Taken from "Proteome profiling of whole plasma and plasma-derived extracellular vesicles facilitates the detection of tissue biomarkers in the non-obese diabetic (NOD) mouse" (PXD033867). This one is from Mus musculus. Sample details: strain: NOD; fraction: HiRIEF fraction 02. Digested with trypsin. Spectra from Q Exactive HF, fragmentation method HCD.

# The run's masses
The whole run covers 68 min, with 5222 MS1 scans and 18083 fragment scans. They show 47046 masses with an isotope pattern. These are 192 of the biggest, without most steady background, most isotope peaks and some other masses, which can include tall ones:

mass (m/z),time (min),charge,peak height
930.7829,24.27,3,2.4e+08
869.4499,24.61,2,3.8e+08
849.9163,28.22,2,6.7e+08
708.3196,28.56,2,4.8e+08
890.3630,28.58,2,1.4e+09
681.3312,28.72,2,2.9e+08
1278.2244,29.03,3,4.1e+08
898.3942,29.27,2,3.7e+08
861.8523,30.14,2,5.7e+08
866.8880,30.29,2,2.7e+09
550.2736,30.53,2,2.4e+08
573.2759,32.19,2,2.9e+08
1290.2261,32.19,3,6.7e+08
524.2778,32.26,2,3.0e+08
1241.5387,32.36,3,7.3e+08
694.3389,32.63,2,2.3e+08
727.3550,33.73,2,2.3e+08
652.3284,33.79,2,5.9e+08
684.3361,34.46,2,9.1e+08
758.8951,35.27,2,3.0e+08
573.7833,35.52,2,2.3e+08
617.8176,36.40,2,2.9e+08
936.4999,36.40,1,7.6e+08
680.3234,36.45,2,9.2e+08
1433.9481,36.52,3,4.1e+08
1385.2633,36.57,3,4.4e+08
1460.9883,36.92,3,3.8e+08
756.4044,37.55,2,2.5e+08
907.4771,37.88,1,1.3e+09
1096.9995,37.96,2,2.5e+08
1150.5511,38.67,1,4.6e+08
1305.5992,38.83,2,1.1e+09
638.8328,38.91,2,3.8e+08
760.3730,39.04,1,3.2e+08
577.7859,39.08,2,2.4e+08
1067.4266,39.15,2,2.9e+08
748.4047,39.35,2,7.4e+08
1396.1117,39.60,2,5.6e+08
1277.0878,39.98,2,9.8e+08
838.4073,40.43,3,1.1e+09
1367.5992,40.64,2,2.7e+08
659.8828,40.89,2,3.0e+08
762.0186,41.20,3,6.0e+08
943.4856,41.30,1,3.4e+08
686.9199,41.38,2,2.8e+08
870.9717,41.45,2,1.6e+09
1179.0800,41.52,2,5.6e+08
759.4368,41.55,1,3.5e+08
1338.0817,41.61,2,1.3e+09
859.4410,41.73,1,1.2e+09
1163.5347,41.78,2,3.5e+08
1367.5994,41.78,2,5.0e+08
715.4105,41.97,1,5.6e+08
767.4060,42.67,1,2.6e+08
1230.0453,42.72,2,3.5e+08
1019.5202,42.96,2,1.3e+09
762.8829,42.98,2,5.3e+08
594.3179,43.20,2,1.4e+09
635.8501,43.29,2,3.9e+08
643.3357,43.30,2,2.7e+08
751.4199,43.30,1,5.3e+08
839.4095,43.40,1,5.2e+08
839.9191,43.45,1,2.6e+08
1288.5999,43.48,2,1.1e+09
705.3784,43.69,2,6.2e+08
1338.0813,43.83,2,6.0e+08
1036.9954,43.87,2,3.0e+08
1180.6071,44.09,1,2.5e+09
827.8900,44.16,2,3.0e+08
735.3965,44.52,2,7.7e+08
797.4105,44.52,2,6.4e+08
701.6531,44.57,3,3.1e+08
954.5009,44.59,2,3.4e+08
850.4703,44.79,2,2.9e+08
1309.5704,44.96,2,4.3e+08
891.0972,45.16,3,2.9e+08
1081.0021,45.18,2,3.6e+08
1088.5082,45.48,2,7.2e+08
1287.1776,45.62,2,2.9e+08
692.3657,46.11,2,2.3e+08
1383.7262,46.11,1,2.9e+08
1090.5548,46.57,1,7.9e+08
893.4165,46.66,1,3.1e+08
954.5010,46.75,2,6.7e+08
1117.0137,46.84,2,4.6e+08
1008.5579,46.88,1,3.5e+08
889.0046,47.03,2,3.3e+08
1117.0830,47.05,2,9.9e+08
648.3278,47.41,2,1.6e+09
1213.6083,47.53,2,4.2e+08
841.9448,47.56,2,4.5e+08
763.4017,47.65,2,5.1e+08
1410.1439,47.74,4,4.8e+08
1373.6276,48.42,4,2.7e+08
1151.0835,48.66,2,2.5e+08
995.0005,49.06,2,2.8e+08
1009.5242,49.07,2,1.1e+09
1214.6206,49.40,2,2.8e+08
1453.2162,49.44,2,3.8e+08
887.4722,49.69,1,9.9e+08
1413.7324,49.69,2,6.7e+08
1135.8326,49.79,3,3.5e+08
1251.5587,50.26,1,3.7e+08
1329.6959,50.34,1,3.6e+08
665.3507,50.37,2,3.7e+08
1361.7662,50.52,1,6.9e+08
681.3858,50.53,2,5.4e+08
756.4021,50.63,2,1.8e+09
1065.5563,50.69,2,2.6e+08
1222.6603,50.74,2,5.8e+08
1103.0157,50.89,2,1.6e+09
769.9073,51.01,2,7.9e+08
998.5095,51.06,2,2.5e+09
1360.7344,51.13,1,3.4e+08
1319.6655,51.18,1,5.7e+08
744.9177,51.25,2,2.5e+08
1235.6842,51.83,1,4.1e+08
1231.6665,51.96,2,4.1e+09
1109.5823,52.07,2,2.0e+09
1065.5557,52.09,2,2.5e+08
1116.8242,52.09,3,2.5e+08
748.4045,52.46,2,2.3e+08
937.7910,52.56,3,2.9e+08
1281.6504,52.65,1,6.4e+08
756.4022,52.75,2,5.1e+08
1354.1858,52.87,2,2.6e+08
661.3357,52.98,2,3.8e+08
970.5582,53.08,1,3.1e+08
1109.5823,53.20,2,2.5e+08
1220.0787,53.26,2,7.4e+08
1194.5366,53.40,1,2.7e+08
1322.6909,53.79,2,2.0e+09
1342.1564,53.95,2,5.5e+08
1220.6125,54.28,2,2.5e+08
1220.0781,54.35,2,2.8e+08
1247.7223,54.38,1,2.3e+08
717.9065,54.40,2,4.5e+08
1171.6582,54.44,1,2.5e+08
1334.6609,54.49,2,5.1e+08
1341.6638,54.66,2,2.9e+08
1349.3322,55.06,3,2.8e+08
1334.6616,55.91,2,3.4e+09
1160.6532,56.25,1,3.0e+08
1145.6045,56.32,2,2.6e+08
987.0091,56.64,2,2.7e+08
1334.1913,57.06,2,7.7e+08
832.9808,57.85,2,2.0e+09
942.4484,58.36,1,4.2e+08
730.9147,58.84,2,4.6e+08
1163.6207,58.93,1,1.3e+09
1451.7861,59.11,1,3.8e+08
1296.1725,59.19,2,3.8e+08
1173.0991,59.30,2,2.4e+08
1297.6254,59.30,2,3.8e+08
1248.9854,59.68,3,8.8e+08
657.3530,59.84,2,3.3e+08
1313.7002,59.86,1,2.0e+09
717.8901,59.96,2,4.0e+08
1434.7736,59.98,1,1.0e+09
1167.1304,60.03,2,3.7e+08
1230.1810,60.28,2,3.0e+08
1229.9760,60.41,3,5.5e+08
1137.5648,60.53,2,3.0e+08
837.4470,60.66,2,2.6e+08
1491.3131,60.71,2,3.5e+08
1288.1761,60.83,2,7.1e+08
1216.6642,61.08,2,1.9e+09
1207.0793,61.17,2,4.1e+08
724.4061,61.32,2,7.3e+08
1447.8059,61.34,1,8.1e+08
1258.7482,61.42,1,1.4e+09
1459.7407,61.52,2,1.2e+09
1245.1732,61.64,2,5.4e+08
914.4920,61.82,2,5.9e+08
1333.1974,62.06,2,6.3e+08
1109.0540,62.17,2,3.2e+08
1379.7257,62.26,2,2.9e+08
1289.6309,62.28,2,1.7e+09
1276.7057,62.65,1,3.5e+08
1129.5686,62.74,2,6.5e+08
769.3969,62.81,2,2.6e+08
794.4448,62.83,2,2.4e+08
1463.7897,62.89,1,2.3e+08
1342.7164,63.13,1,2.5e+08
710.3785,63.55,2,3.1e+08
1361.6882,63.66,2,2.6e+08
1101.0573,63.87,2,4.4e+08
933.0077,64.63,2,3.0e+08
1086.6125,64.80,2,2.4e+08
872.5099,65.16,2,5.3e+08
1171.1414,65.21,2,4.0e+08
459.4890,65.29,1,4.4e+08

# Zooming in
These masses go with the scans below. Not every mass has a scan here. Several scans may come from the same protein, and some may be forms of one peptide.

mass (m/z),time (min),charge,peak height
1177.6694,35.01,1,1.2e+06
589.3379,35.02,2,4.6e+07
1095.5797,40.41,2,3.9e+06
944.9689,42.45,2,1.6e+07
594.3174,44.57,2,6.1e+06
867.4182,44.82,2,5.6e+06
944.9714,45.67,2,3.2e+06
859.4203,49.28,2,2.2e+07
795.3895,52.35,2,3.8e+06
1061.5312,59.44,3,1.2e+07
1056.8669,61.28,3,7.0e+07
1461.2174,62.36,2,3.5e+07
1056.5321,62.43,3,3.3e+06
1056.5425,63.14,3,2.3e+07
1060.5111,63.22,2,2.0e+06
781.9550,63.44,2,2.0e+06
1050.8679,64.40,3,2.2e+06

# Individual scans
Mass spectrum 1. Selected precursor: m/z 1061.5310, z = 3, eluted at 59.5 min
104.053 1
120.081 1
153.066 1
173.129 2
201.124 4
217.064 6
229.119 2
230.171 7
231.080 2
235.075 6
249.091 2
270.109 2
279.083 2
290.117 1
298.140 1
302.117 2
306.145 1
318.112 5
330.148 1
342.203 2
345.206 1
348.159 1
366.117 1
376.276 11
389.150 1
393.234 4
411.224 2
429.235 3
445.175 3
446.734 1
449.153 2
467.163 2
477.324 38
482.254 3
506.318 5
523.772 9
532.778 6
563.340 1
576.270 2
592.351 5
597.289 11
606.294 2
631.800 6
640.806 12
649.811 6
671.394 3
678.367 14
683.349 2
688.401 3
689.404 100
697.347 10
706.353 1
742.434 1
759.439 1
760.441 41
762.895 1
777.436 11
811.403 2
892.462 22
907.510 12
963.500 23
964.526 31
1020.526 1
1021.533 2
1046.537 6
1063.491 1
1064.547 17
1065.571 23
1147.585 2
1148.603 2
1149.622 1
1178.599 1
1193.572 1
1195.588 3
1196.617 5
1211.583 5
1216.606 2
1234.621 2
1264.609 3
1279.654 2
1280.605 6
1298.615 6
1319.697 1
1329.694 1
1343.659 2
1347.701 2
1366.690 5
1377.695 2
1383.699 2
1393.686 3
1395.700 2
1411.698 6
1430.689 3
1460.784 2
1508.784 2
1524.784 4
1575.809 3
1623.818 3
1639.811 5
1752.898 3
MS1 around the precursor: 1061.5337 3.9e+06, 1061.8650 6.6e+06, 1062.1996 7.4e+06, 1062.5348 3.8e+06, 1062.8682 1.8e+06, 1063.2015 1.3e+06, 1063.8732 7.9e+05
Hits:
1. [TMT6plex]-YLGDVDATM[Oxidation]SILDISM[Oxidation]MTGFAPDTK[TMT6plex] (95%)
Ions assigned:
ion	m/z
immonium M	104.053
immonium F	120.081
internal SI-CO	173.129
internal SI	201.124
internal M[Oxidation]S-H2O	217.064
internal LD	229.119
cleaved tag	230.171
internal TM[Oxidation]-H2O	231.080
internal M[Oxidation]S	235.075
internal TM[Oxidation]	249.091
internal M[Oxidation]M	279.083
internal MTG	290.117
internal TGF	306.145
internal M[Oxidation]SI-H2O	330.148
internal ILD	342.203
y4(2+)	345.206
internal M[Oxidation]SI	348.159
internal SM[Oxidation]M	366.117
y1	376.276
b1	393.234
internal SILD	429.235
internal SM[Oxidation]MT	467.163
y2	477.324
b2	506.318
b3	563.340
y3	592.351
y4-H2O	671.394
b4	678.367
y4	689.404
y5-H2O	742.434
y5	760.441
b5	777.436
b6	892.462
y6	907.510
b7	963.500
y7	964.526
b8-H2O	1046.537
b8	1064.547
y8	1065.571
b9-CH4SO	1147.585
y9-H2O	1178.599
b9-H2O	1193.572
y9	1196.617
b9	1211.583
b10-CH4SO	1234.621
y10-CH4SO	1279.654
b10-H2O	1280.605
b10	1298.615
y10	1343.659
b11-CH4SO	1347.701
y11-CH4SO	1366.690
a11	1383.699
b11-H2O	1393.686
b11	1411.698
y11	1430.689
b12-CH4SO	1460.784
b12	1524.784
b13-CH4SO	1575.809
b13	1639.811
b14	1752.898

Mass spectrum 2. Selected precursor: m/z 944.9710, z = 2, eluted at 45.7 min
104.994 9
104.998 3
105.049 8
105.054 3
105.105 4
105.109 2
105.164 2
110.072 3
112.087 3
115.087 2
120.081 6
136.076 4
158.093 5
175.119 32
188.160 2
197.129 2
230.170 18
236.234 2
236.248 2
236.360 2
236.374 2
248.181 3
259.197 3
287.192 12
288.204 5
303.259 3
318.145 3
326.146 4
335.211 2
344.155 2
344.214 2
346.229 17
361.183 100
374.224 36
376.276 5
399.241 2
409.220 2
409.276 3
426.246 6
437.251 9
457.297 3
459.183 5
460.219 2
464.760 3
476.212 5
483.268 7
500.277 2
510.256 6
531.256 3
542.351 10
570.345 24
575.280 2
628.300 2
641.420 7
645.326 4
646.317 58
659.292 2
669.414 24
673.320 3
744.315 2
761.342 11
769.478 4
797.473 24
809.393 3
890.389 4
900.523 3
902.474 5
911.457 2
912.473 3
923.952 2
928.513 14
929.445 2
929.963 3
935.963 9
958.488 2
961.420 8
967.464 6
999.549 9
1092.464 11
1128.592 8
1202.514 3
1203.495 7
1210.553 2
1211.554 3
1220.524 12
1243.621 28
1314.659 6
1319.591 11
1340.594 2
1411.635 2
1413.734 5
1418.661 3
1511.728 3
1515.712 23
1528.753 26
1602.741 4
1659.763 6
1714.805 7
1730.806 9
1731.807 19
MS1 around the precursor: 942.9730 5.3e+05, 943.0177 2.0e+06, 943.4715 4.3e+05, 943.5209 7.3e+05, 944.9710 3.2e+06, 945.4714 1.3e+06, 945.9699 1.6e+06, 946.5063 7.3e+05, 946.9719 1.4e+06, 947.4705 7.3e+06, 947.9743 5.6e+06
Hits:
1. [TMT6plex]-GSPVVQMAEDAVDGER (99%)
Ions assigned:
ion	m/z
immonium R-NH3	112.087
y1-NH3	158.093
y1	175.119
internal PV	197.129
cleaved tag	230.170
a1	259.197
b1	287.192
y3-NH3	344.155
a2	346.229
y3	361.183
b2	374.224
y4-NH3	459.183
y4	476.212
a4	542.351
b4	570.345
y5	575.280
y6-H2O	628.300
a5	641.420
y6	646.317
b5	669.414
y7-NH3	744.315
y7	761.342
a6	769.478
b6	797.473
y8	890.389
a7	900.523
b7	928.513
prec-H2O(2+)	935.963
y9	961.420
b8	999.549
y10	1092.464
b9	1128.592
y11-H2O	1202.514
y11-NH3	1203.495
y11	1220.524
b10	1243.621
b11	1314.659
y12	1319.591
b12	1413.734
y13	1418.661
b13-NH3	1511.728
y14	1515.712
b13	1528.753
y15	1602.741
b15	1714.805

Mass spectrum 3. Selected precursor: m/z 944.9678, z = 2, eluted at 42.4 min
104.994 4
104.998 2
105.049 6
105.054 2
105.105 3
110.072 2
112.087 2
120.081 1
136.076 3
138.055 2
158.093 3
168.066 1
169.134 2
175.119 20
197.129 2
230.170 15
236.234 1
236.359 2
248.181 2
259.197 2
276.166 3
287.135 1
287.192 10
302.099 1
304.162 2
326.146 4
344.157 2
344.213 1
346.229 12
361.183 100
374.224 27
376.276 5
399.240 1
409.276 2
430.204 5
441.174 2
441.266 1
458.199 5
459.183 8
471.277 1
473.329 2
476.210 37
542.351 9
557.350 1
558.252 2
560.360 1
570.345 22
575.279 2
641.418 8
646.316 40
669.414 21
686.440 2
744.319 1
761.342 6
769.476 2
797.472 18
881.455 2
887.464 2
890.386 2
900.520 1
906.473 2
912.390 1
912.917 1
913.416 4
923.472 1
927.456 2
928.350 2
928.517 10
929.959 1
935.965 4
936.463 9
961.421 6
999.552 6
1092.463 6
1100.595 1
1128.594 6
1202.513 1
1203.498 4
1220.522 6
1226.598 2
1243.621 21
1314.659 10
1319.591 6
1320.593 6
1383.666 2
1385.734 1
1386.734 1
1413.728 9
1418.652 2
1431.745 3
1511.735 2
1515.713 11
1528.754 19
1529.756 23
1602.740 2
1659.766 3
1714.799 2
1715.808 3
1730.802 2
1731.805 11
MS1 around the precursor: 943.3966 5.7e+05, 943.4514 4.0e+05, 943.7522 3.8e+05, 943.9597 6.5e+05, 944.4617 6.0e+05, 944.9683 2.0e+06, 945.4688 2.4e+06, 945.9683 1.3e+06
Same precursor as scan 2, but 3 min earlier. The peaks in common include scan 2's y8, y9, y10, y11, y12, y13, y14 and y15.
Hits:
1. [TMT6plex]-GSPVVQMAEDAVDGER (99%)
Ions assigned:
ion	m/z
immonium R-NH3	112.087
y1-NH3	158.093
internal PV-CO	169.134
y1	175.119
internal PV	197.129
cleaved tag	230.170
a1	259.197
y2-NH3	287.135
b1	287.192
internal DGE	302.099
y2	304.162
y3-NH3	344.157
a2	346.229
y3	361.183
b2	374.224
y4-H2O	458.199
y4-NH3	459.183
b3	471.277
y4	476.210
a4	542.351
y5-NH3	558.252
b4	570.345
y5	575.279
a5	641.418
y6	646.316
b5	669.414
y7-NH3	744.319
y7	761.342
a6	769.476
b6	797.472
y8	890.386
a7	900.520
b7	928.517
prec-H2O(2+)	935.965
prec-NH3(2+)	936.463
y9	961.421
b8	999.552
y10	1092.463
a9	1100.595
b9	1128.594
y11-H2O	1202.513
y11-NH3	1203.498
y11	1220.522
b10-NH3	1226.598
b10	1243.621
b11	1314.659
y12	1319.591
y12 isotope	1320.593
a12	1385.734
a12 isotope	1386.734
b12	1413.728
y13	1418.652
b13-NH3	1511.735
y14	1515.713
b13	1528.754
b13 isotope	1529.756
y15	1602.740

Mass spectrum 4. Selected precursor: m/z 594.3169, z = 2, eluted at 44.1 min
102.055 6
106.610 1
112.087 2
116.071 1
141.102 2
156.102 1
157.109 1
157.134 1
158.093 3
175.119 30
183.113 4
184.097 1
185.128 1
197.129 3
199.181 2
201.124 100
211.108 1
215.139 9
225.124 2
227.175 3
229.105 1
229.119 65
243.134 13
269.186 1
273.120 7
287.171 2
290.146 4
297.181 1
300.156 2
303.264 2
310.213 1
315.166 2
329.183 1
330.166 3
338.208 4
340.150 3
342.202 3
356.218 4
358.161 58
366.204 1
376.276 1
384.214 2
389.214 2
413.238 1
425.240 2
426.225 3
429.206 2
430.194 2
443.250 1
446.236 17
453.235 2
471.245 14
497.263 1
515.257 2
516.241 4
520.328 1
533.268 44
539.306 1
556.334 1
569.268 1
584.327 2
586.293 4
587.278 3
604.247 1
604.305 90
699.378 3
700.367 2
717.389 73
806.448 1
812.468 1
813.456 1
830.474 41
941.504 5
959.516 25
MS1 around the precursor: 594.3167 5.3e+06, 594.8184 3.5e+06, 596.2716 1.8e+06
Hits:
1. DLELLASGVDR (99%)
Ions assigned:
ion	m/z
immonium E	102.055
immonium R-NH3	112.087
y1-H2O	157.109
internal LA-CO	157.134
y1-NH3	158.093
y1	175.119
internal LA	185.128
internal LL-CO	199.181
a2	201.124
b2-H2O	211.108
internal LE-CO	215.139
internal LE-H2O	225.124
internal LL	227.175
b2	229.119
internal LE	243.134
y2-NH3	273.120
y2	290.146
internal ASGV	315.166
internal LASG	329.183
a3	330.166
internal LEL-H2O	338.208
b3-H2O	340.150
internal LEL	356.218
b3	358.161
y3	389.214
y4-NH3	429.206
a4	443.250
y4	446.236
b4-H2O	453.235
b4	471.245
y5-H2O	515.257
y5-NH3	516.241
y5	533.268
a5	556.334
b5	584.327
y6-H2O	586.293
y6-NH3	587.278
y6	604.305
y7-H2O	699.378
y7-NH3	700.367
y7	717.389
y8-H2O	812.468
y8	830.474
y9-H2O	941.504
y9	959.516

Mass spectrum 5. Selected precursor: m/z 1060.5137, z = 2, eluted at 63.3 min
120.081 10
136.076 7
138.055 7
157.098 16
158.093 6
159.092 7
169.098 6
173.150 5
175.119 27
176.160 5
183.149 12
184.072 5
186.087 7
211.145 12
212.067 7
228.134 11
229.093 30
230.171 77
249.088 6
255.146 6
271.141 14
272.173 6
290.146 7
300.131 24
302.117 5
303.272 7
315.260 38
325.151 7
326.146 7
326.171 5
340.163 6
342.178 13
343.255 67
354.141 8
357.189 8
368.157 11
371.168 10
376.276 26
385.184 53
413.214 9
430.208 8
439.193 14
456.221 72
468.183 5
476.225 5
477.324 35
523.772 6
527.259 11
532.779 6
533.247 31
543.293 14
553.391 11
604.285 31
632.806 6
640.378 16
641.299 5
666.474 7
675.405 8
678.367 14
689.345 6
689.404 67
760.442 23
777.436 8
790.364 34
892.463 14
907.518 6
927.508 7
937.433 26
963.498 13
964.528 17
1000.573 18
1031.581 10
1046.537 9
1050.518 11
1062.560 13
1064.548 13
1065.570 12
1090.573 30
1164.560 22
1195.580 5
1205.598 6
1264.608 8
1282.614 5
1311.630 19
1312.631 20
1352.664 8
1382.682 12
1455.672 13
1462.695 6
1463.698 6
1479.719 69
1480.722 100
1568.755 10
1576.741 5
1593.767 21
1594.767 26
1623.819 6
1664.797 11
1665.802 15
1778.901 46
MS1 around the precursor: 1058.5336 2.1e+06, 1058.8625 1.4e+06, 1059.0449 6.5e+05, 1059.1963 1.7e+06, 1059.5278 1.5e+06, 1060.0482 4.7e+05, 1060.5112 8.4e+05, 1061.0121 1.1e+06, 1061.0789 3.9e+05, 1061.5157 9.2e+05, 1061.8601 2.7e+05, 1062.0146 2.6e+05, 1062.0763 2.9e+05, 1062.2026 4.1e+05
Compared with scan 1, the neutral mass is about 1062.56 Da lighter. The peaks in common include that scan's b4, b5, b6, b7 and b8.
Hits:
1. [TMT6plex]-YLGDVDATMSILDISM[Oxidation]M (80%)
Ions assigned:
ion	m/z
immonium Y	136.076
cleaved tag	230.171
b4	678.367
b5	777.436
b6	892.463
b7	963.498
b8-H2O	1046.537
b8	1064.548
y11-CH4SO	1164.560
b9	1195.580
b10-H2O	1264.608
b10	1282.614
b13	1623.819

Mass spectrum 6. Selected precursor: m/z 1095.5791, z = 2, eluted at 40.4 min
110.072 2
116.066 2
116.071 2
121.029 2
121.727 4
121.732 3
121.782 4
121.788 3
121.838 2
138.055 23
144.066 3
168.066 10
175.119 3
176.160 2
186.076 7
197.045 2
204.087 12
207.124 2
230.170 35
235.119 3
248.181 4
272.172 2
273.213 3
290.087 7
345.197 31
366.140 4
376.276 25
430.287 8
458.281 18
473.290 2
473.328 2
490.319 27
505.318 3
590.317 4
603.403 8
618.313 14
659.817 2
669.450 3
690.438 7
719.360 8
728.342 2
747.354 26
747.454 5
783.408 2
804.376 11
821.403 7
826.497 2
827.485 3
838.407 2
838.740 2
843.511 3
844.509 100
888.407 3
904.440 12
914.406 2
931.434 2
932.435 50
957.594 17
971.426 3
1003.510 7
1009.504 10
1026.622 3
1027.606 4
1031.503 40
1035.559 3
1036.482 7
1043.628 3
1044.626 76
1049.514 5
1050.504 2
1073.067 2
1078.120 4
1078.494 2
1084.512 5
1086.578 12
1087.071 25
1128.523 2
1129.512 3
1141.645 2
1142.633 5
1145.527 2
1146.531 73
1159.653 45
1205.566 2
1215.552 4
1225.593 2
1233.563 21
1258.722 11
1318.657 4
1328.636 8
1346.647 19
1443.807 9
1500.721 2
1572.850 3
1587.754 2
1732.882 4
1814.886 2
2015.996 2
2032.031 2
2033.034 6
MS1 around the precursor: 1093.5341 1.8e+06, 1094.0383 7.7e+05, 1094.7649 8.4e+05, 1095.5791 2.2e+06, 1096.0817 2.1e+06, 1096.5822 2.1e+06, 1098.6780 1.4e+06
Hits:
1. [TMT6plex]-DIC[Carbamidomethyl]EGQVN[Deamidated]SLPGSINK[TMT6plex] (99%)
Ions assigned:
ion	m/z
cleaved tag	230.170
b1	345.197
y1	376.276
a2	430.287
b2	458.281
y2-NH3	473.290
y2	490.319
a3	590.317
y3	603.403
b3	618.313
y4	690.438
a4	719.360
b4	747.354
y5	747.454
b5	804.376
y6-H2O	826.497
y6-NH3	827.485
y6	844.509
a6	904.440
b6	932.435
y7	957.594
a7	1003.510
y8-H2O	1026.622
y8-NH3	1027.606
b7	1031.503
y8	1044.626
prec-H2O(2+)	1086.578
prec-NH3(2+)	1087.071
b8-H2O	1128.523
b8-NH3	1129.512
y9-H2O	1141.645
y9-NH3	1142.633
b8	1146.531
y9	1159.653
a9	1205.566
b9-H2O	1215.552
b9	1233.563
y10	1258.722
a10	1318.657
b10-H2O	1328.636
b10	1346.647
y12	1443.807
b12	1500.721
y13	1572.850
b13	1587.754
y14	1732.882
b15	1814.886

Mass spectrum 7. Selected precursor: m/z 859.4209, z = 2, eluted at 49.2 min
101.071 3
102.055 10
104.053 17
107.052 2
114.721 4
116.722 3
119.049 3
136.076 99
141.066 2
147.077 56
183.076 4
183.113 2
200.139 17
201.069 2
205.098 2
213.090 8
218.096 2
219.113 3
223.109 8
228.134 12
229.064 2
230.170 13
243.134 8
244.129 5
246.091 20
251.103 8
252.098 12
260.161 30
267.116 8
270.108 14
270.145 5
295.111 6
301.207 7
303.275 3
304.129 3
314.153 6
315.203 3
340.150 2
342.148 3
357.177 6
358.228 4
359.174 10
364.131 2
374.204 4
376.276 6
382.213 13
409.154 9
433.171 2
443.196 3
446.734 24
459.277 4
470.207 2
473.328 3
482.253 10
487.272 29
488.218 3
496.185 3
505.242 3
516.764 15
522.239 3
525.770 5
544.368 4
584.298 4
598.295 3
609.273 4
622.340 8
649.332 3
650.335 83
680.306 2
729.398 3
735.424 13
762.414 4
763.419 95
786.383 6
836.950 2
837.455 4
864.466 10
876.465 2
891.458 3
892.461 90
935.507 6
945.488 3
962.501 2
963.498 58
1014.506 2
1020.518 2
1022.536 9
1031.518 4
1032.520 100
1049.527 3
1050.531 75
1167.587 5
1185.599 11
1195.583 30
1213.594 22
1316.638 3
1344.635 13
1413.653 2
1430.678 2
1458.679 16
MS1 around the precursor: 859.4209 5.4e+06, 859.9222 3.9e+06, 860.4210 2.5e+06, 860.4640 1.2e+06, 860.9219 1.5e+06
Hits:
1. [TMT6plex]-AGEYIEASYMNLQ (99%)
Ions assigned:
ion	m/z
immonium Q	101.071
immonium E	102.055
immonium M	104.053
immonium Y	136.076
y1	147.077
internal NL-CO	200.139
internal MN-CO	218.096
internal SY-CO	223.109
internal NL	228.134
cleaved tag	230.170
y2-NH3	243.134
internal MN	246.091
internal SY	251.103
y2	260.161
internal YM-CO	267.116
internal YM	295.111
b1	301.207
y3-NH3	357.177
b2	358.228
internal MNL	359.174
y3	374.204
internal YMN	409.154
a3	459.277
b3	487.272
y4-NH3	488.218
internal SYMN	496.185
y4	505.242
internal YMNL	522.239
a4	622.340
b4	650.335
a5	735.424
b5	763.419
a6	864.466
b6	892.461
a7	935.507
b7-H2O	945.488
b7	963.498
a8	1022.536
b8-H2O	1032.520
b8	1050.531
a9	1185.599
b9-H2O	1195.583
b9	1213.594
a10	1316.638
b10	1344.635
a11	1430.678
b11	1458.679

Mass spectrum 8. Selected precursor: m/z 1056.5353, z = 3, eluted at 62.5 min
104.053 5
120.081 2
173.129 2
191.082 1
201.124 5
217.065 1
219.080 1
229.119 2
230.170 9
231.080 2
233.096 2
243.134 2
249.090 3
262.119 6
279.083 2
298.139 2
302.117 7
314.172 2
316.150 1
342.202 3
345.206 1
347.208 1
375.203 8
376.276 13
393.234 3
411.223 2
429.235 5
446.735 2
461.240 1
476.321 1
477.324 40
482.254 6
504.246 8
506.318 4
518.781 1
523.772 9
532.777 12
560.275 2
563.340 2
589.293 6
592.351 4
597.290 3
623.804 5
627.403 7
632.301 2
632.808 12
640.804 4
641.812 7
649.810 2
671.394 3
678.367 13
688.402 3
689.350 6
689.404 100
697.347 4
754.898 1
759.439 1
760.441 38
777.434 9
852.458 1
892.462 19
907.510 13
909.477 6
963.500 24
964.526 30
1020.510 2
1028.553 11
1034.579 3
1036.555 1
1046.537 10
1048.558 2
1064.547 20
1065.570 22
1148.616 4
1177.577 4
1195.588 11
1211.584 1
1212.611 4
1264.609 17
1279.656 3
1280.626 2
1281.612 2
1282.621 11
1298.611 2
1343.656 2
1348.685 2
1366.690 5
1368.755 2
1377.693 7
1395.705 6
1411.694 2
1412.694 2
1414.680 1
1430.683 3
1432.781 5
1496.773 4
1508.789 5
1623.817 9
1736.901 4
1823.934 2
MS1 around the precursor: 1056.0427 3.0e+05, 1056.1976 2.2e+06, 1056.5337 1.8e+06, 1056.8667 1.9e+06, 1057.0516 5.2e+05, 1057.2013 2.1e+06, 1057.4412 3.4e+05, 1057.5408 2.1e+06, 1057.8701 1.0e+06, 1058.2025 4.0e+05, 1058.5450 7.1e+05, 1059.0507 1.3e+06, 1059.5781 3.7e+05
Hits:
1. [TMT6plex]-YLGDVDATMSILDISMM[Oxidation]TGFAPDTK[TMT6plex] as its M+1 isotope (90%)
2. [TMT6plex]-YLGDVDATMSILDISM[Oxidation]MTGFAPDTK[TMT6plex] as its M+1 isotope (5%)
Ions assigned for the leading candidate:
ion	m/z
immonium M	104.053
immonium F	120.081
internal SI-CO	173.129
internal SI	201.124
internal MS	219.080
internal LD	229.119
cleaved tag	230.170
internal M[Oxidation]T-H2O	231.080
internal TM	233.096
internal M[Oxidation]T	249.090
internal MM[Oxidation]	279.083
internal DIS-H2O	298.139
internal DIS	316.150
internal ILD	342.202
y4(2+)	345.206
y1	376.276
b1	393.234
internal SILD	429.235
y2	477.324
b2	506.318
b3	563.340
y3	592.351
y4-H2O	671.394
b4	678.367
y4	689.404
y5	760.441
b5	777.434
b6	892.462
y6	907.510
b7	963.500
y7	964.526
a8	1036.555
b8-H2O	1046.537
y8-NH3	1048.558
b8	1064.547
y8	1065.570
y9-CH4SO	1148.616
b9-H2O	1177.577
b9	1195.588
y9	1212.611
b10-H2O	1264.609
y10-CH4SO	1279.656
b10	1282.621
y10	1343.656
y11-CH4SO	1366.690
b11-H2O	1377.693
b11	1395.705
y11	1430.683
b12	1508.789
b13	1623.817
b14	1736.901
b15	1823.934

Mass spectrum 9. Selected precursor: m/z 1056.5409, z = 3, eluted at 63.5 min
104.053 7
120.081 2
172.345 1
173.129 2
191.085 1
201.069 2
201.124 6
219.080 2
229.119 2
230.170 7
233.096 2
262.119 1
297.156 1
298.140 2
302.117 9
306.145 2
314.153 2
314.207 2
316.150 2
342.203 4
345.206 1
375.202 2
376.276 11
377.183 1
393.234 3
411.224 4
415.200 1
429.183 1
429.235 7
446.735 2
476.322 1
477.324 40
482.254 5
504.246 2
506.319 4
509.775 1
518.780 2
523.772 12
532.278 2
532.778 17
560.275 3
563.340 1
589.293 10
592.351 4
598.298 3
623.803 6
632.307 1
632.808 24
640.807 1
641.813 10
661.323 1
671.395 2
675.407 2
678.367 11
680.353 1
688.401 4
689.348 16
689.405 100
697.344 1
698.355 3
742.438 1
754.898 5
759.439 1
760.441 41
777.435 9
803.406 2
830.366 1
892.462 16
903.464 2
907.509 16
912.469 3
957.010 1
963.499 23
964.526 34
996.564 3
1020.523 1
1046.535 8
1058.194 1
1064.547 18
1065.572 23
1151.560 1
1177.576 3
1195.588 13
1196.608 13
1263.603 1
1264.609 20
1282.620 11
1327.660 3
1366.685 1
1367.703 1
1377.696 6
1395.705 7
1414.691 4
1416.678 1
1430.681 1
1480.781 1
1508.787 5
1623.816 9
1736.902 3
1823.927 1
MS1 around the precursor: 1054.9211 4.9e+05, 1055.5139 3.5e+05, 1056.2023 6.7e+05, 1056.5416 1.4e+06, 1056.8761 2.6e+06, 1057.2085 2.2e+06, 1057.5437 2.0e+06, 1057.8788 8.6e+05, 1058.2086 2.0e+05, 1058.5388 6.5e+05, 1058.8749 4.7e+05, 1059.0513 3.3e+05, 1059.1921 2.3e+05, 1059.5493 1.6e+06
Hits:
1. [TMT6plex]-YLGDVDATMSILDISM[Oxidation]MTGFAPDTK[TMT6plex] as its M+1 isotope (80%)
2. [TMT6plex]-YLGDVDATMSILDISMM[Oxidation]TGFAPDTK[TMT6plex] as its M+1 isotope (10%)
Ions assigned for the leading candidate:
ion	m/z
immonium M	104.053
immonium F	120.081
internal SI-CO	173.129
internal MS-CO	191.085
internal MS-H2O	201.069
internal SI	201.124
internal MS	219.080
internal LD	229.119
cleaved tag	230.170
internal TM	233.096
internal DIS-H2O	298.140
internal TGF	306.145
internal SIL	314.207
internal DIS	316.150
internal ILD	342.203
y4(2+)	345.206
y1	376.276
internal TGFA	377.183
b1	393.234
internal SILD	429.235
y2	477.324
b2	506.319
b3	563.340
y3	592.351
y4-H2O	671.395
b4	678.367
y4	689.405
y5-H2O	742.438
y5	760.441
b5	777.435
b6	892.462
y6	907.509
b7	963.499
y7	964.526
b8-H2O	1046.535
b8	1064.547
y8	1065.572
b9-H2O	1177.576
b9	1195.588
b10-H2O	1264.609
b10	1282.620
y11-CH4SO	1366.685
a11	1367.703
b11-H2O	1377.696
b11	1395.705
y11	1430.681
b12	1508.787
b13	1623.816
b14	1736.902
b15	1823.927

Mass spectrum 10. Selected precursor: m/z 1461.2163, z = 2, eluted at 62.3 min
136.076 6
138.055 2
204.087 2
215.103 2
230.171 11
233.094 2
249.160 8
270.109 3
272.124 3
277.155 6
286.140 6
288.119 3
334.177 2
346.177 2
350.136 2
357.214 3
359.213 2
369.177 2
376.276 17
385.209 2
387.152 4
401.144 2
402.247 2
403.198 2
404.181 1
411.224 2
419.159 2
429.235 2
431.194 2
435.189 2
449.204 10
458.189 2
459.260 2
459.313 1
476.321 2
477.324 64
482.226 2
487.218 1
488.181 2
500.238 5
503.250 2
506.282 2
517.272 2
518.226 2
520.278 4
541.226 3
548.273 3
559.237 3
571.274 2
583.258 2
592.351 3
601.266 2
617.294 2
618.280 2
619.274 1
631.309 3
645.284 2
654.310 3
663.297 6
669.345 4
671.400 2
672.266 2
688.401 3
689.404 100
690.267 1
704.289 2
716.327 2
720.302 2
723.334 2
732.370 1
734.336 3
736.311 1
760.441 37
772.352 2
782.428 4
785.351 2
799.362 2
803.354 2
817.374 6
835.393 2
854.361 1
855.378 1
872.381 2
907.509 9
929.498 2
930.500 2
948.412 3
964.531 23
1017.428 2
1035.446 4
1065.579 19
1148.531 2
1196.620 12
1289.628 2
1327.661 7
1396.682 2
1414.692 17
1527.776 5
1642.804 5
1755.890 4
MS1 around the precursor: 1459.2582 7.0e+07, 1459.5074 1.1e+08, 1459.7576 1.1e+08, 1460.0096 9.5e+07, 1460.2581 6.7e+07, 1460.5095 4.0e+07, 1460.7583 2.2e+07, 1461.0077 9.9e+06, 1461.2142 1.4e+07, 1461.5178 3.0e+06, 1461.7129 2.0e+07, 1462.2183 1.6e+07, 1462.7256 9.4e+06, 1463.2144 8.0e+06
Against scan 1, this peptide measures about 261.15 Da lighter. Shared peaks include that scan's y2, y3, y4, y5, y6, y7, y8 and y9.
Hits:
1. YLGDVDATMSILDISMMTGFAPDTK[TMT6plex] (99%)
Ions assigned:
ion	m/z
immonium Y	136.076
internal DV	215.103
cleaved tag	230.171
internal TM	233.094
a2	249.160
internal DAT-H2O	270.109
internal GDV	272.124
b2	277.155
internal LGD	286.140
internal DAT	288.119
b3	334.177
y1	376.276
internal LGDV	385.209
internal GDVD	387.152
internal DATM	419.159
internal SILD	429.235
b4-H2O	431.194
b4	449.204
y2-H2O	459.313
y2	477.324
a5	520.278
b5	548.273
y3	592.351
b6-H2O	645.284
b6	663.297
y4-H2O	671.400
y4	689.404
b7-H2O	716.327
b7	734.336
y5	760.441
b8-H2O	817.374
y6	907.509
b9-H2O	948.412
y7	964.531
b10-H2O	1035.446
y8	1065.579
b11-H2O	1148.531
y9	1196.620
y10	1327.661
y11-H2O	1396.682
y11	1414.692
y12	1527.776
y13	1642.804
y14	1755.890

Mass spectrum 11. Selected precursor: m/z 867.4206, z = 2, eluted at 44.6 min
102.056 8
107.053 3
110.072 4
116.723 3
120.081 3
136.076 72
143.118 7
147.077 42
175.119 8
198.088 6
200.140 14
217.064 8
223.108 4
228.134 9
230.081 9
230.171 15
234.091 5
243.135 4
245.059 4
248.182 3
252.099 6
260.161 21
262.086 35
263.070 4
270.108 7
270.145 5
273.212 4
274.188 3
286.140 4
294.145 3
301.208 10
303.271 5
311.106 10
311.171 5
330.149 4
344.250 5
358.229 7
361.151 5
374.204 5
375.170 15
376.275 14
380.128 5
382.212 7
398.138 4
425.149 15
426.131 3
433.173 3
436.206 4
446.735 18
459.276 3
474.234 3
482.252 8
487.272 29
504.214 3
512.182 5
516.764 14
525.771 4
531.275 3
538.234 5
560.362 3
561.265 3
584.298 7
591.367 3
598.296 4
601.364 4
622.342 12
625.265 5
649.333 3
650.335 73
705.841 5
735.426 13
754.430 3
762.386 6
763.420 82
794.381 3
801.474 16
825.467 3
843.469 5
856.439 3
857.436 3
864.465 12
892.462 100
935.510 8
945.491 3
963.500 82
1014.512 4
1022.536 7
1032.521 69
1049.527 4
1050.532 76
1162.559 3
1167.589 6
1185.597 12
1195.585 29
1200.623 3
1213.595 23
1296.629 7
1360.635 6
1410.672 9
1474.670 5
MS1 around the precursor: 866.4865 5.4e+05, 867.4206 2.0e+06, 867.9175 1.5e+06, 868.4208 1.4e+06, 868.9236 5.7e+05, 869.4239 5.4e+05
Relative to scan 7, the neutral mass is about 16.00 Da heavier. The peaks in common include that scan's b5, b6, b7, b8, b9, y1, y2 and y3. Shifted by that mass: that scan's b10 to 1360.635, b11 to 1474.670.
Hits:
1. [TMT6plex]-AGEYIEASYM[Oxidation]NLQ (99%)
Ions assigned:
ion	m/z
immonium E	102.056
immonium Y	136.076
y1	147.077
internal NL-CO	200.140
internal NL	228.134
cleaved tag	230.171
internal M[Oxidation]N-CO	234.091
y2-NH3	243.135
y2	260.161
internal M[Oxidation]N	262.086
a1	273.212
b1	301.208
internal YM[Oxidation]	311.106
b2	358.229
y3	374.204
internal M[Oxidation]NL	375.170
internal SYM[Oxidation]-H2O	380.128
internal SYM[Oxidation]	398.138
internal YM[Oxidation]N	425.149
a3	459.276
b3	487.272
y4-NH3	504.214
internal SYM[Oxidation]N	512.182
internal YM[Oxidation]NL	538.234
a4	622.342
b4	650.335
a5	735.426
b5	763.420
a6	864.465
b6	892.462
a7	935.510
b7-H2O	945.491
b7	963.500
a8	1022.536
b8-H2O	1032.521
b8	1050.532
a9	1185.597
b9-H2O	1195.585
b9	1213.595
b10-CH4SO	1296.629
b10	1360.635
b11-CH4SO	1410.672
b11	1474.670

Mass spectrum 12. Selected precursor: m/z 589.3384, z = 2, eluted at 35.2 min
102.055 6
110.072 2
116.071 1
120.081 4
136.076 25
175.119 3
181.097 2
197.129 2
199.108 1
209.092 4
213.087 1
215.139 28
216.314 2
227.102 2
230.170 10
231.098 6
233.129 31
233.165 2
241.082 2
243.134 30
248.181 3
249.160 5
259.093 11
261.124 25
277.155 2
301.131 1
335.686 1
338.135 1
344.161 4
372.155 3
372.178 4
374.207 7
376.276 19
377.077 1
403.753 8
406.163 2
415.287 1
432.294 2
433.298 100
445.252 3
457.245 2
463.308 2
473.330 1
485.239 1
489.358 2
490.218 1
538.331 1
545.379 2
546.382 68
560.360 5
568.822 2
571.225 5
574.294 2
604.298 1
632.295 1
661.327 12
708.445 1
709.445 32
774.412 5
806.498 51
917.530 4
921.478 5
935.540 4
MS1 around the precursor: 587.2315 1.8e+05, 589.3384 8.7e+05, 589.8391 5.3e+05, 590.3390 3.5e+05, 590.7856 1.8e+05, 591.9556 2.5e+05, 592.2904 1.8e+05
Hits:
1. LEEPYLGK[TMT6plex] (99%)
Ions assigned:
ion	m/z
immonium E	102.055
immonium Y	136.076
internal EP-CO	199.108
internal EP-H2O	209.092
a2	215.139
internal EP	227.102
cleaved tag	230.170
internal EE-CO	231.098
internal PY-CO	233.129
internal EE-H2O	241.082
b2	243.134
internal YL-CO	249.160
internal EE	259.093
internal PY	261.124
internal YL	277.155
b3	372.178
internal PYL	374.207
y1	376.276
y5(2+)	403.753
y2-H2O	415.287
y2	433.298
y3	546.382
a5	604.298
b5	632.295
y4	709.445
y5	806.498
y6-H2O	917.530
y6	935.540

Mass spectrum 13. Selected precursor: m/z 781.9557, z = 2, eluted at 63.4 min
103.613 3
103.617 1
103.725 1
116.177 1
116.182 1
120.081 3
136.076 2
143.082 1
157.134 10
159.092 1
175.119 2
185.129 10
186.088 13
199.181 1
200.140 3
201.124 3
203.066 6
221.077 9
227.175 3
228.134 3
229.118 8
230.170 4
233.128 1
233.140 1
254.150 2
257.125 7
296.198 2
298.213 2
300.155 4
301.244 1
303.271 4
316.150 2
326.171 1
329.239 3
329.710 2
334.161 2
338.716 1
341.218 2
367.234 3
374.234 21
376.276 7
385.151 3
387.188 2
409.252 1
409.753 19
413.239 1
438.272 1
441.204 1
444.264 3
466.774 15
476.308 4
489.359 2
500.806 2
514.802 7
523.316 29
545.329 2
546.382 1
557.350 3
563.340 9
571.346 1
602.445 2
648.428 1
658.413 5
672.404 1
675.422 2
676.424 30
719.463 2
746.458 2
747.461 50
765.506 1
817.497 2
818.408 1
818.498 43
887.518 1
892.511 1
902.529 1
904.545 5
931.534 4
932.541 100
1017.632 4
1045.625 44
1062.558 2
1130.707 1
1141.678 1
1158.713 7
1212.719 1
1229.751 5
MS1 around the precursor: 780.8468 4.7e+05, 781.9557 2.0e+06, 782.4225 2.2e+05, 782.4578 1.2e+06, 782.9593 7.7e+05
Hits:
1. [TMT6plex]-VFSLAANLIAIDS (99%)
Ions assigned:
ion	m/z
immonium F	120.081
internal AA	143.082
internal LA-CO	157.134
internal LA	185.129
internal AN	186.088
internal LI-CO	199.181
internal NL-CO	200.140
internal SL	201.124
y2-H2O	203.066
y2	221.077
internal LI	227.175
internal NL	228.134
internal ID	229.118
cleaved tag	230.170
internal AAN	257.125
internal LIA	298.213
internal AID	300.155
a1	301.244
y3-H2O	316.150
b1	329.239
y3	334.161
internal NLI	341.218
y4-H2O	387.188
internal IAID	413.239
b2	476.308
b3-H2O	545.329
b3	563.340
a4	648.428
b4-H2O	658.413
b4	676.424
a5	719.463
b5	747.461
b6	818.498
a7	904.545
b7	932.541
a8	1017.632
b8	1045.625
b9-NH3	1141.678
b9	1158.713
b10-NH3	1212.719
b10	1229.751

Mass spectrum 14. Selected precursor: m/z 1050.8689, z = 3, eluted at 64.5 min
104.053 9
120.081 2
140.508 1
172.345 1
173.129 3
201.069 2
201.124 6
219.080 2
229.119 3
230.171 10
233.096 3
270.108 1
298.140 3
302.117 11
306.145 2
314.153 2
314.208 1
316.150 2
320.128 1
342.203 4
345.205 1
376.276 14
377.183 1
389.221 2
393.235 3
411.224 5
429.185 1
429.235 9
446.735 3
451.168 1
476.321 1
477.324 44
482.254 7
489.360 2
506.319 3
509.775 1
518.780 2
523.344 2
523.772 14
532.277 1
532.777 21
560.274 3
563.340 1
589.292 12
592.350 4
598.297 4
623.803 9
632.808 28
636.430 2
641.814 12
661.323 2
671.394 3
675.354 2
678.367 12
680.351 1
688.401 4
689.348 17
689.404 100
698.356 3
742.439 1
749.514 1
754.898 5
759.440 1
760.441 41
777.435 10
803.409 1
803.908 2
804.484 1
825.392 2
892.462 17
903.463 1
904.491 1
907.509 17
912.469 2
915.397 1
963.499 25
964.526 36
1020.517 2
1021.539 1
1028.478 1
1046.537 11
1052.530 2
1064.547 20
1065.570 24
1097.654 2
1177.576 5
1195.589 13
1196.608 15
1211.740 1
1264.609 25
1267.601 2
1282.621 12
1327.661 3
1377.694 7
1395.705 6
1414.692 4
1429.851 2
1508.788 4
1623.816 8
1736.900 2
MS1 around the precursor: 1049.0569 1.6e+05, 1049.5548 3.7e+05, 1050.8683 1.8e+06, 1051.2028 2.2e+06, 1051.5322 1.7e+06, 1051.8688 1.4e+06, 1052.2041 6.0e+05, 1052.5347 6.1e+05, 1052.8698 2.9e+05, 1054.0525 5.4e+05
Relative to scan 10, this peptide measures about 229.17 Da heavier. Shared peaks include scan 10's y3, y4, y5, y6, y7, y8, y10 and y11. Moved by the same mass: scan 10's b2 to 506.319, b3 to 563.340, b4 to 678.367, b5 to 777.435, b6 to 892.462.
Hits:
1. [TMT6plex]-YLGDVDATMSILDISMMTGFAPDTK[TMT6plex] (99%)
Ions assigned:
ion	m/z
immonium M	104.053
immonium F	120.081
internal SI-CO	173.129
internal MS-H2O	201.069
internal SI	201.124
internal MS	219.080
internal LD	229.119
cleaved tag	230.171
internal TM	233.096
internal DIS-H2O	298.140
internal TMS-H2O	302.117
internal TGF	306.145
internal SIL	314.208
internal DIS	316.150
internal TMS	320.128
internal ILD	342.203
y4(2+)	345.205
y1	376.276
internal TGFA	377.183
b1	393.235
internal SILD	429.235
internal SMMT	451.168
y2	477.324
b2	506.319
b3	563.340
y3	592.350
y4-H2O	671.394
b4	678.367
y4	689.404
y5	760.441
b5	777.435
b6	892.462
y6	907.509
b7	963.499
y7	964.526
b8-H2O	1046.537
b8	1064.547
y8	1065.570
b9-H2O	1177.576
b9	1195.589
b10-H2O	1264.609
b10	1282.621
y10	1327.661
b11-H2O	1377.694
b11	1395.705
y11	1414.692
b12	1508.788
b13	1623.816
b14	1736.900

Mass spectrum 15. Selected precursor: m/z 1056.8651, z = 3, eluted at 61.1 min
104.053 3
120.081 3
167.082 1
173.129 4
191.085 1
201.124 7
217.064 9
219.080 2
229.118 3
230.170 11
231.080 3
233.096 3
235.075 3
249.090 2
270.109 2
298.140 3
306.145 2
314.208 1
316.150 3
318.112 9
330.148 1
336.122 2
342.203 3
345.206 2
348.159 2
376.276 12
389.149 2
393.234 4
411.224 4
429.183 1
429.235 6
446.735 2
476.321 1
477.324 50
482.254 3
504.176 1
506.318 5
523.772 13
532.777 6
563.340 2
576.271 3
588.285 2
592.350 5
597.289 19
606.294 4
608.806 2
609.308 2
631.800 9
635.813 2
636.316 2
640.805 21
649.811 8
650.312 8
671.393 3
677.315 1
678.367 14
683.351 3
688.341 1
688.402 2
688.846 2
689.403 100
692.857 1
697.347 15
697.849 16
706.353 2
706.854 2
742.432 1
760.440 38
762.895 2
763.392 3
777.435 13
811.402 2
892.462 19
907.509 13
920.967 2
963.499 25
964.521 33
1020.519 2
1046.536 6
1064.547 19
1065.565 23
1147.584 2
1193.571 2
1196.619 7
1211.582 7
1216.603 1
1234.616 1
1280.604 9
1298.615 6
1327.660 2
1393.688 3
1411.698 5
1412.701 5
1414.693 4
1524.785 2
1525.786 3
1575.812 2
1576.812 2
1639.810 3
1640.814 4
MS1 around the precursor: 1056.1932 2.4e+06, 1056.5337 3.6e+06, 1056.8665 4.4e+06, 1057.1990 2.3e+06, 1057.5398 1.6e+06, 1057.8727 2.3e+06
Hits:
1. [TMT6plex]-YLGDVDATM[Oxidation]SILDISMMTGFAPDTK[TMT6plex] as its M+2 isotope (99%)
Ions assigned:
ion	m/z
immonium M	104.053
immonium F	120.081
internal SI-CO	173.129
internal SM-CO	191.085
internal SI	201.124
internal M[Oxidation]S-H2O	217.064
internal SM	219.080
internal LD	229.118
cleaved tag	230.170
internal TM[Oxidation]-H2O	231.080
internal MT	233.096
internal M[Oxidation]S	235.075
internal TM[Oxidation]	249.090
internal DIS-H2O	298.140
internal TGF	306.145
internal SIL	314.208
internal DIS	316.150
internal TM[Oxidation]S-H2O	318.112
internal M[Oxidation]SI-H2O	330.148
internal TM[Oxidation]S	336.122
internal ILD	342.203
y4(2+)	345.206
internal M[Oxidation]SI	348.159
y1	376.276
b1	393.234
internal SILD	429.235
y2	477.324
b2	506.318
b3	563.340
y3	592.350
y4-H2O	671.393
b4	678.367
y4	689.403
y5-H2O	742.432
y5	760.440
b5	777.435
b6	892.462
y6	907.509
b7	963.499
b8-H2O	1046.536
b8	1064.547
b9-CH4SO	1147.584
b9-H2O	1193.571
y9	1196.619
b9	1211.582
b10-CH4SO	1234.616
b10-H2O	1280.604
b10	1298.615
y10	1327.660
b11-H2O	1393.688
b11	1411.698
b11 isotope	1412.701
y11	1414.693
b12	1524.785
b12 isotope	1525.786
b13-CH4SO	1575.812
b13-CH4SO isotope	1576.812
b13	1639.810
b13 isotope	1640.814

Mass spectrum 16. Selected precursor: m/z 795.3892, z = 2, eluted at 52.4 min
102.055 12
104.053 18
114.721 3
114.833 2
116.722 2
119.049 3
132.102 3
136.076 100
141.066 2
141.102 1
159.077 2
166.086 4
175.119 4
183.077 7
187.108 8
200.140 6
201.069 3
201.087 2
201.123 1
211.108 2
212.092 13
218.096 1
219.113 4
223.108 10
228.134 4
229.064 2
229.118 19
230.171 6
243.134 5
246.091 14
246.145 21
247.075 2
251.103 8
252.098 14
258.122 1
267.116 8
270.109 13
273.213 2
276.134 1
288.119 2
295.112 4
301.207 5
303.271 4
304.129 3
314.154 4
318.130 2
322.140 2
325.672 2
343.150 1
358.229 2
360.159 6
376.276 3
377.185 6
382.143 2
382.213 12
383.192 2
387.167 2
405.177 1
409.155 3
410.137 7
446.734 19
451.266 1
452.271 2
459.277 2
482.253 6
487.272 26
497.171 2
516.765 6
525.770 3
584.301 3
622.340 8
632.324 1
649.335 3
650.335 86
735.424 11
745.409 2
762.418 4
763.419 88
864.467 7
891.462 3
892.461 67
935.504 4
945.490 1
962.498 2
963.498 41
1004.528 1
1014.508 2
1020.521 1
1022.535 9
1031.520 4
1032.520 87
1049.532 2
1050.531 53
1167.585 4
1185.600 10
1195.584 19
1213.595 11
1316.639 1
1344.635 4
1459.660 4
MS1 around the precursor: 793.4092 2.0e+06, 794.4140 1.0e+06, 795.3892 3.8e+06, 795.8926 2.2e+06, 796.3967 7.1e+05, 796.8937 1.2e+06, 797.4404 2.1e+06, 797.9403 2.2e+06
Relative to scan 7, the neutral mass is about 128.06 Da lighter. Recurring here: scan 7's b3, b4, b5, b6, b7, b8, b9 and b10. Moved by the same mass: scan 7's y2 to 132.102 (y1 here), y3 to 246.145 (y2 here), y4 to 377.185 (y3 here).
Hits:
1. [TMT6plex]-AGEYIEASYMNL (99%)
Ions assigned:
ion	m/z
immonium E	102.055
immonium M	104.053
y1	132.102
immonium Y	136.076
internal AS-H2O	141.066
internal AS	159.077
internal EA-H2O	183.077
internal EA	201.087
internal MN-CO	218.096
internal SY-CO	223.108
y2-H2O	228.134
y2-NH3	229.118
cleaved tag	230.171
internal IE	243.134
internal MN	246.091
y2	246.145
internal SY	251.103
internal YM-CO	267.116
internal EAS-H2O	270.109
a1	273.213
internal EAS	288.119
internal YM	295.112
b1	301.207
internal ASY-H2O	304.129
internal ASY	322.140
b2	358.229
y3-NH3	360.159
y3	377.185
internal SYM	382.143
internal YMN	409.155
a3	459.277
b3	487.272
a4	622.340
b4-H2O	632.324
b4	650.335
a5	735.424
b5-H2O	745.409
b5	763.419
a6	864.467
b6	892.461
a7	935.504
b7-H2O	945.490
b7	963.498
a8	1022.535
b8-H2O	1032.520
b8	1050.531
a9	1185.600
b9-H2O	1195.584
b9	1213.595
a10	1316.639
b10	1344.635

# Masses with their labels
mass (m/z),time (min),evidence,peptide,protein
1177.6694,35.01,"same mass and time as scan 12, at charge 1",LEEPYLGK[TMT6plex],C3
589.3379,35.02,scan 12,LEEPYLGK[TMT6plex],C3
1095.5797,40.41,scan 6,[TMT6plex]-DIC[Carbamidomethyl]EGQVN[Deamidated]SLPGSINK[TMT6plex],C3
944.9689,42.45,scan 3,[TMT6plex]-GSPVVQMAEDAVDGER,C3
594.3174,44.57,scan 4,DLELLASGVDR,C3
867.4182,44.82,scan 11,[TMT6plex]-AGEYIEASYM[Oxidation]NLQ,C3
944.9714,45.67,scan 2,[TMT6plex]-GSPVVQMAEDAVDGER,C3
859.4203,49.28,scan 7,[TMT6plex]-AGEYIEASYMNLQ,C3
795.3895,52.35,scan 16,[TMT6plex]-AGEYIEASYMNL,C3
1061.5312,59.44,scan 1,[TMT6plex]-YLGDVDATM[Oxidation]SILDISM[Oxidation]MTGFAPDTK[TMT6plex],C3
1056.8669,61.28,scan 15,[TMT6plex]-YLGDVDATM[Oxidation]SILDISMMTGFAPDTK[TMT6plex] as its M+2 isotope,C3
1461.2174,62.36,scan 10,YLGDVDATMSILDISMMTGFAPDTK[TMT6plex],C3
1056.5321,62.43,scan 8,[TMT6plex]-YLGDVDATMSILDISMM[Oxidation]TGFAPDTK[TMT6plex] as its M+1 isotope (site uncertain),C3
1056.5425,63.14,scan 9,[TMT6plex]-YLGDVDATMSILDISM[Oxidation]MTGFAPDTK[TMT6plex] as its M+1 isotope (site uncertain),C3
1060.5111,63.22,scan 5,[TMT6plex]-YLGDVDATMSILDISM[Oxidation]M (uncertain),"C3, if the peptide is right"
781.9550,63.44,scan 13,[TMT6plex]-VFSLAANLIAIDS,C3
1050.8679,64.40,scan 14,[TMT6plex]-YLGDVDATMSILDISMMTGFAPDTK[TMT6plex],C3

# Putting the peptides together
- Scans 1, 2, 3, 4, 6, 7, 8, 9, 10, 11, 12, 13, 14, 15 and 16: 8 peptides of Complement C3 (C3, P01027). These scans cover residues 984-999, 1085-1097, 1156-1184, 1202-1209 and 1392-1427 of its 1663 residues. Scan 5 may belong here too.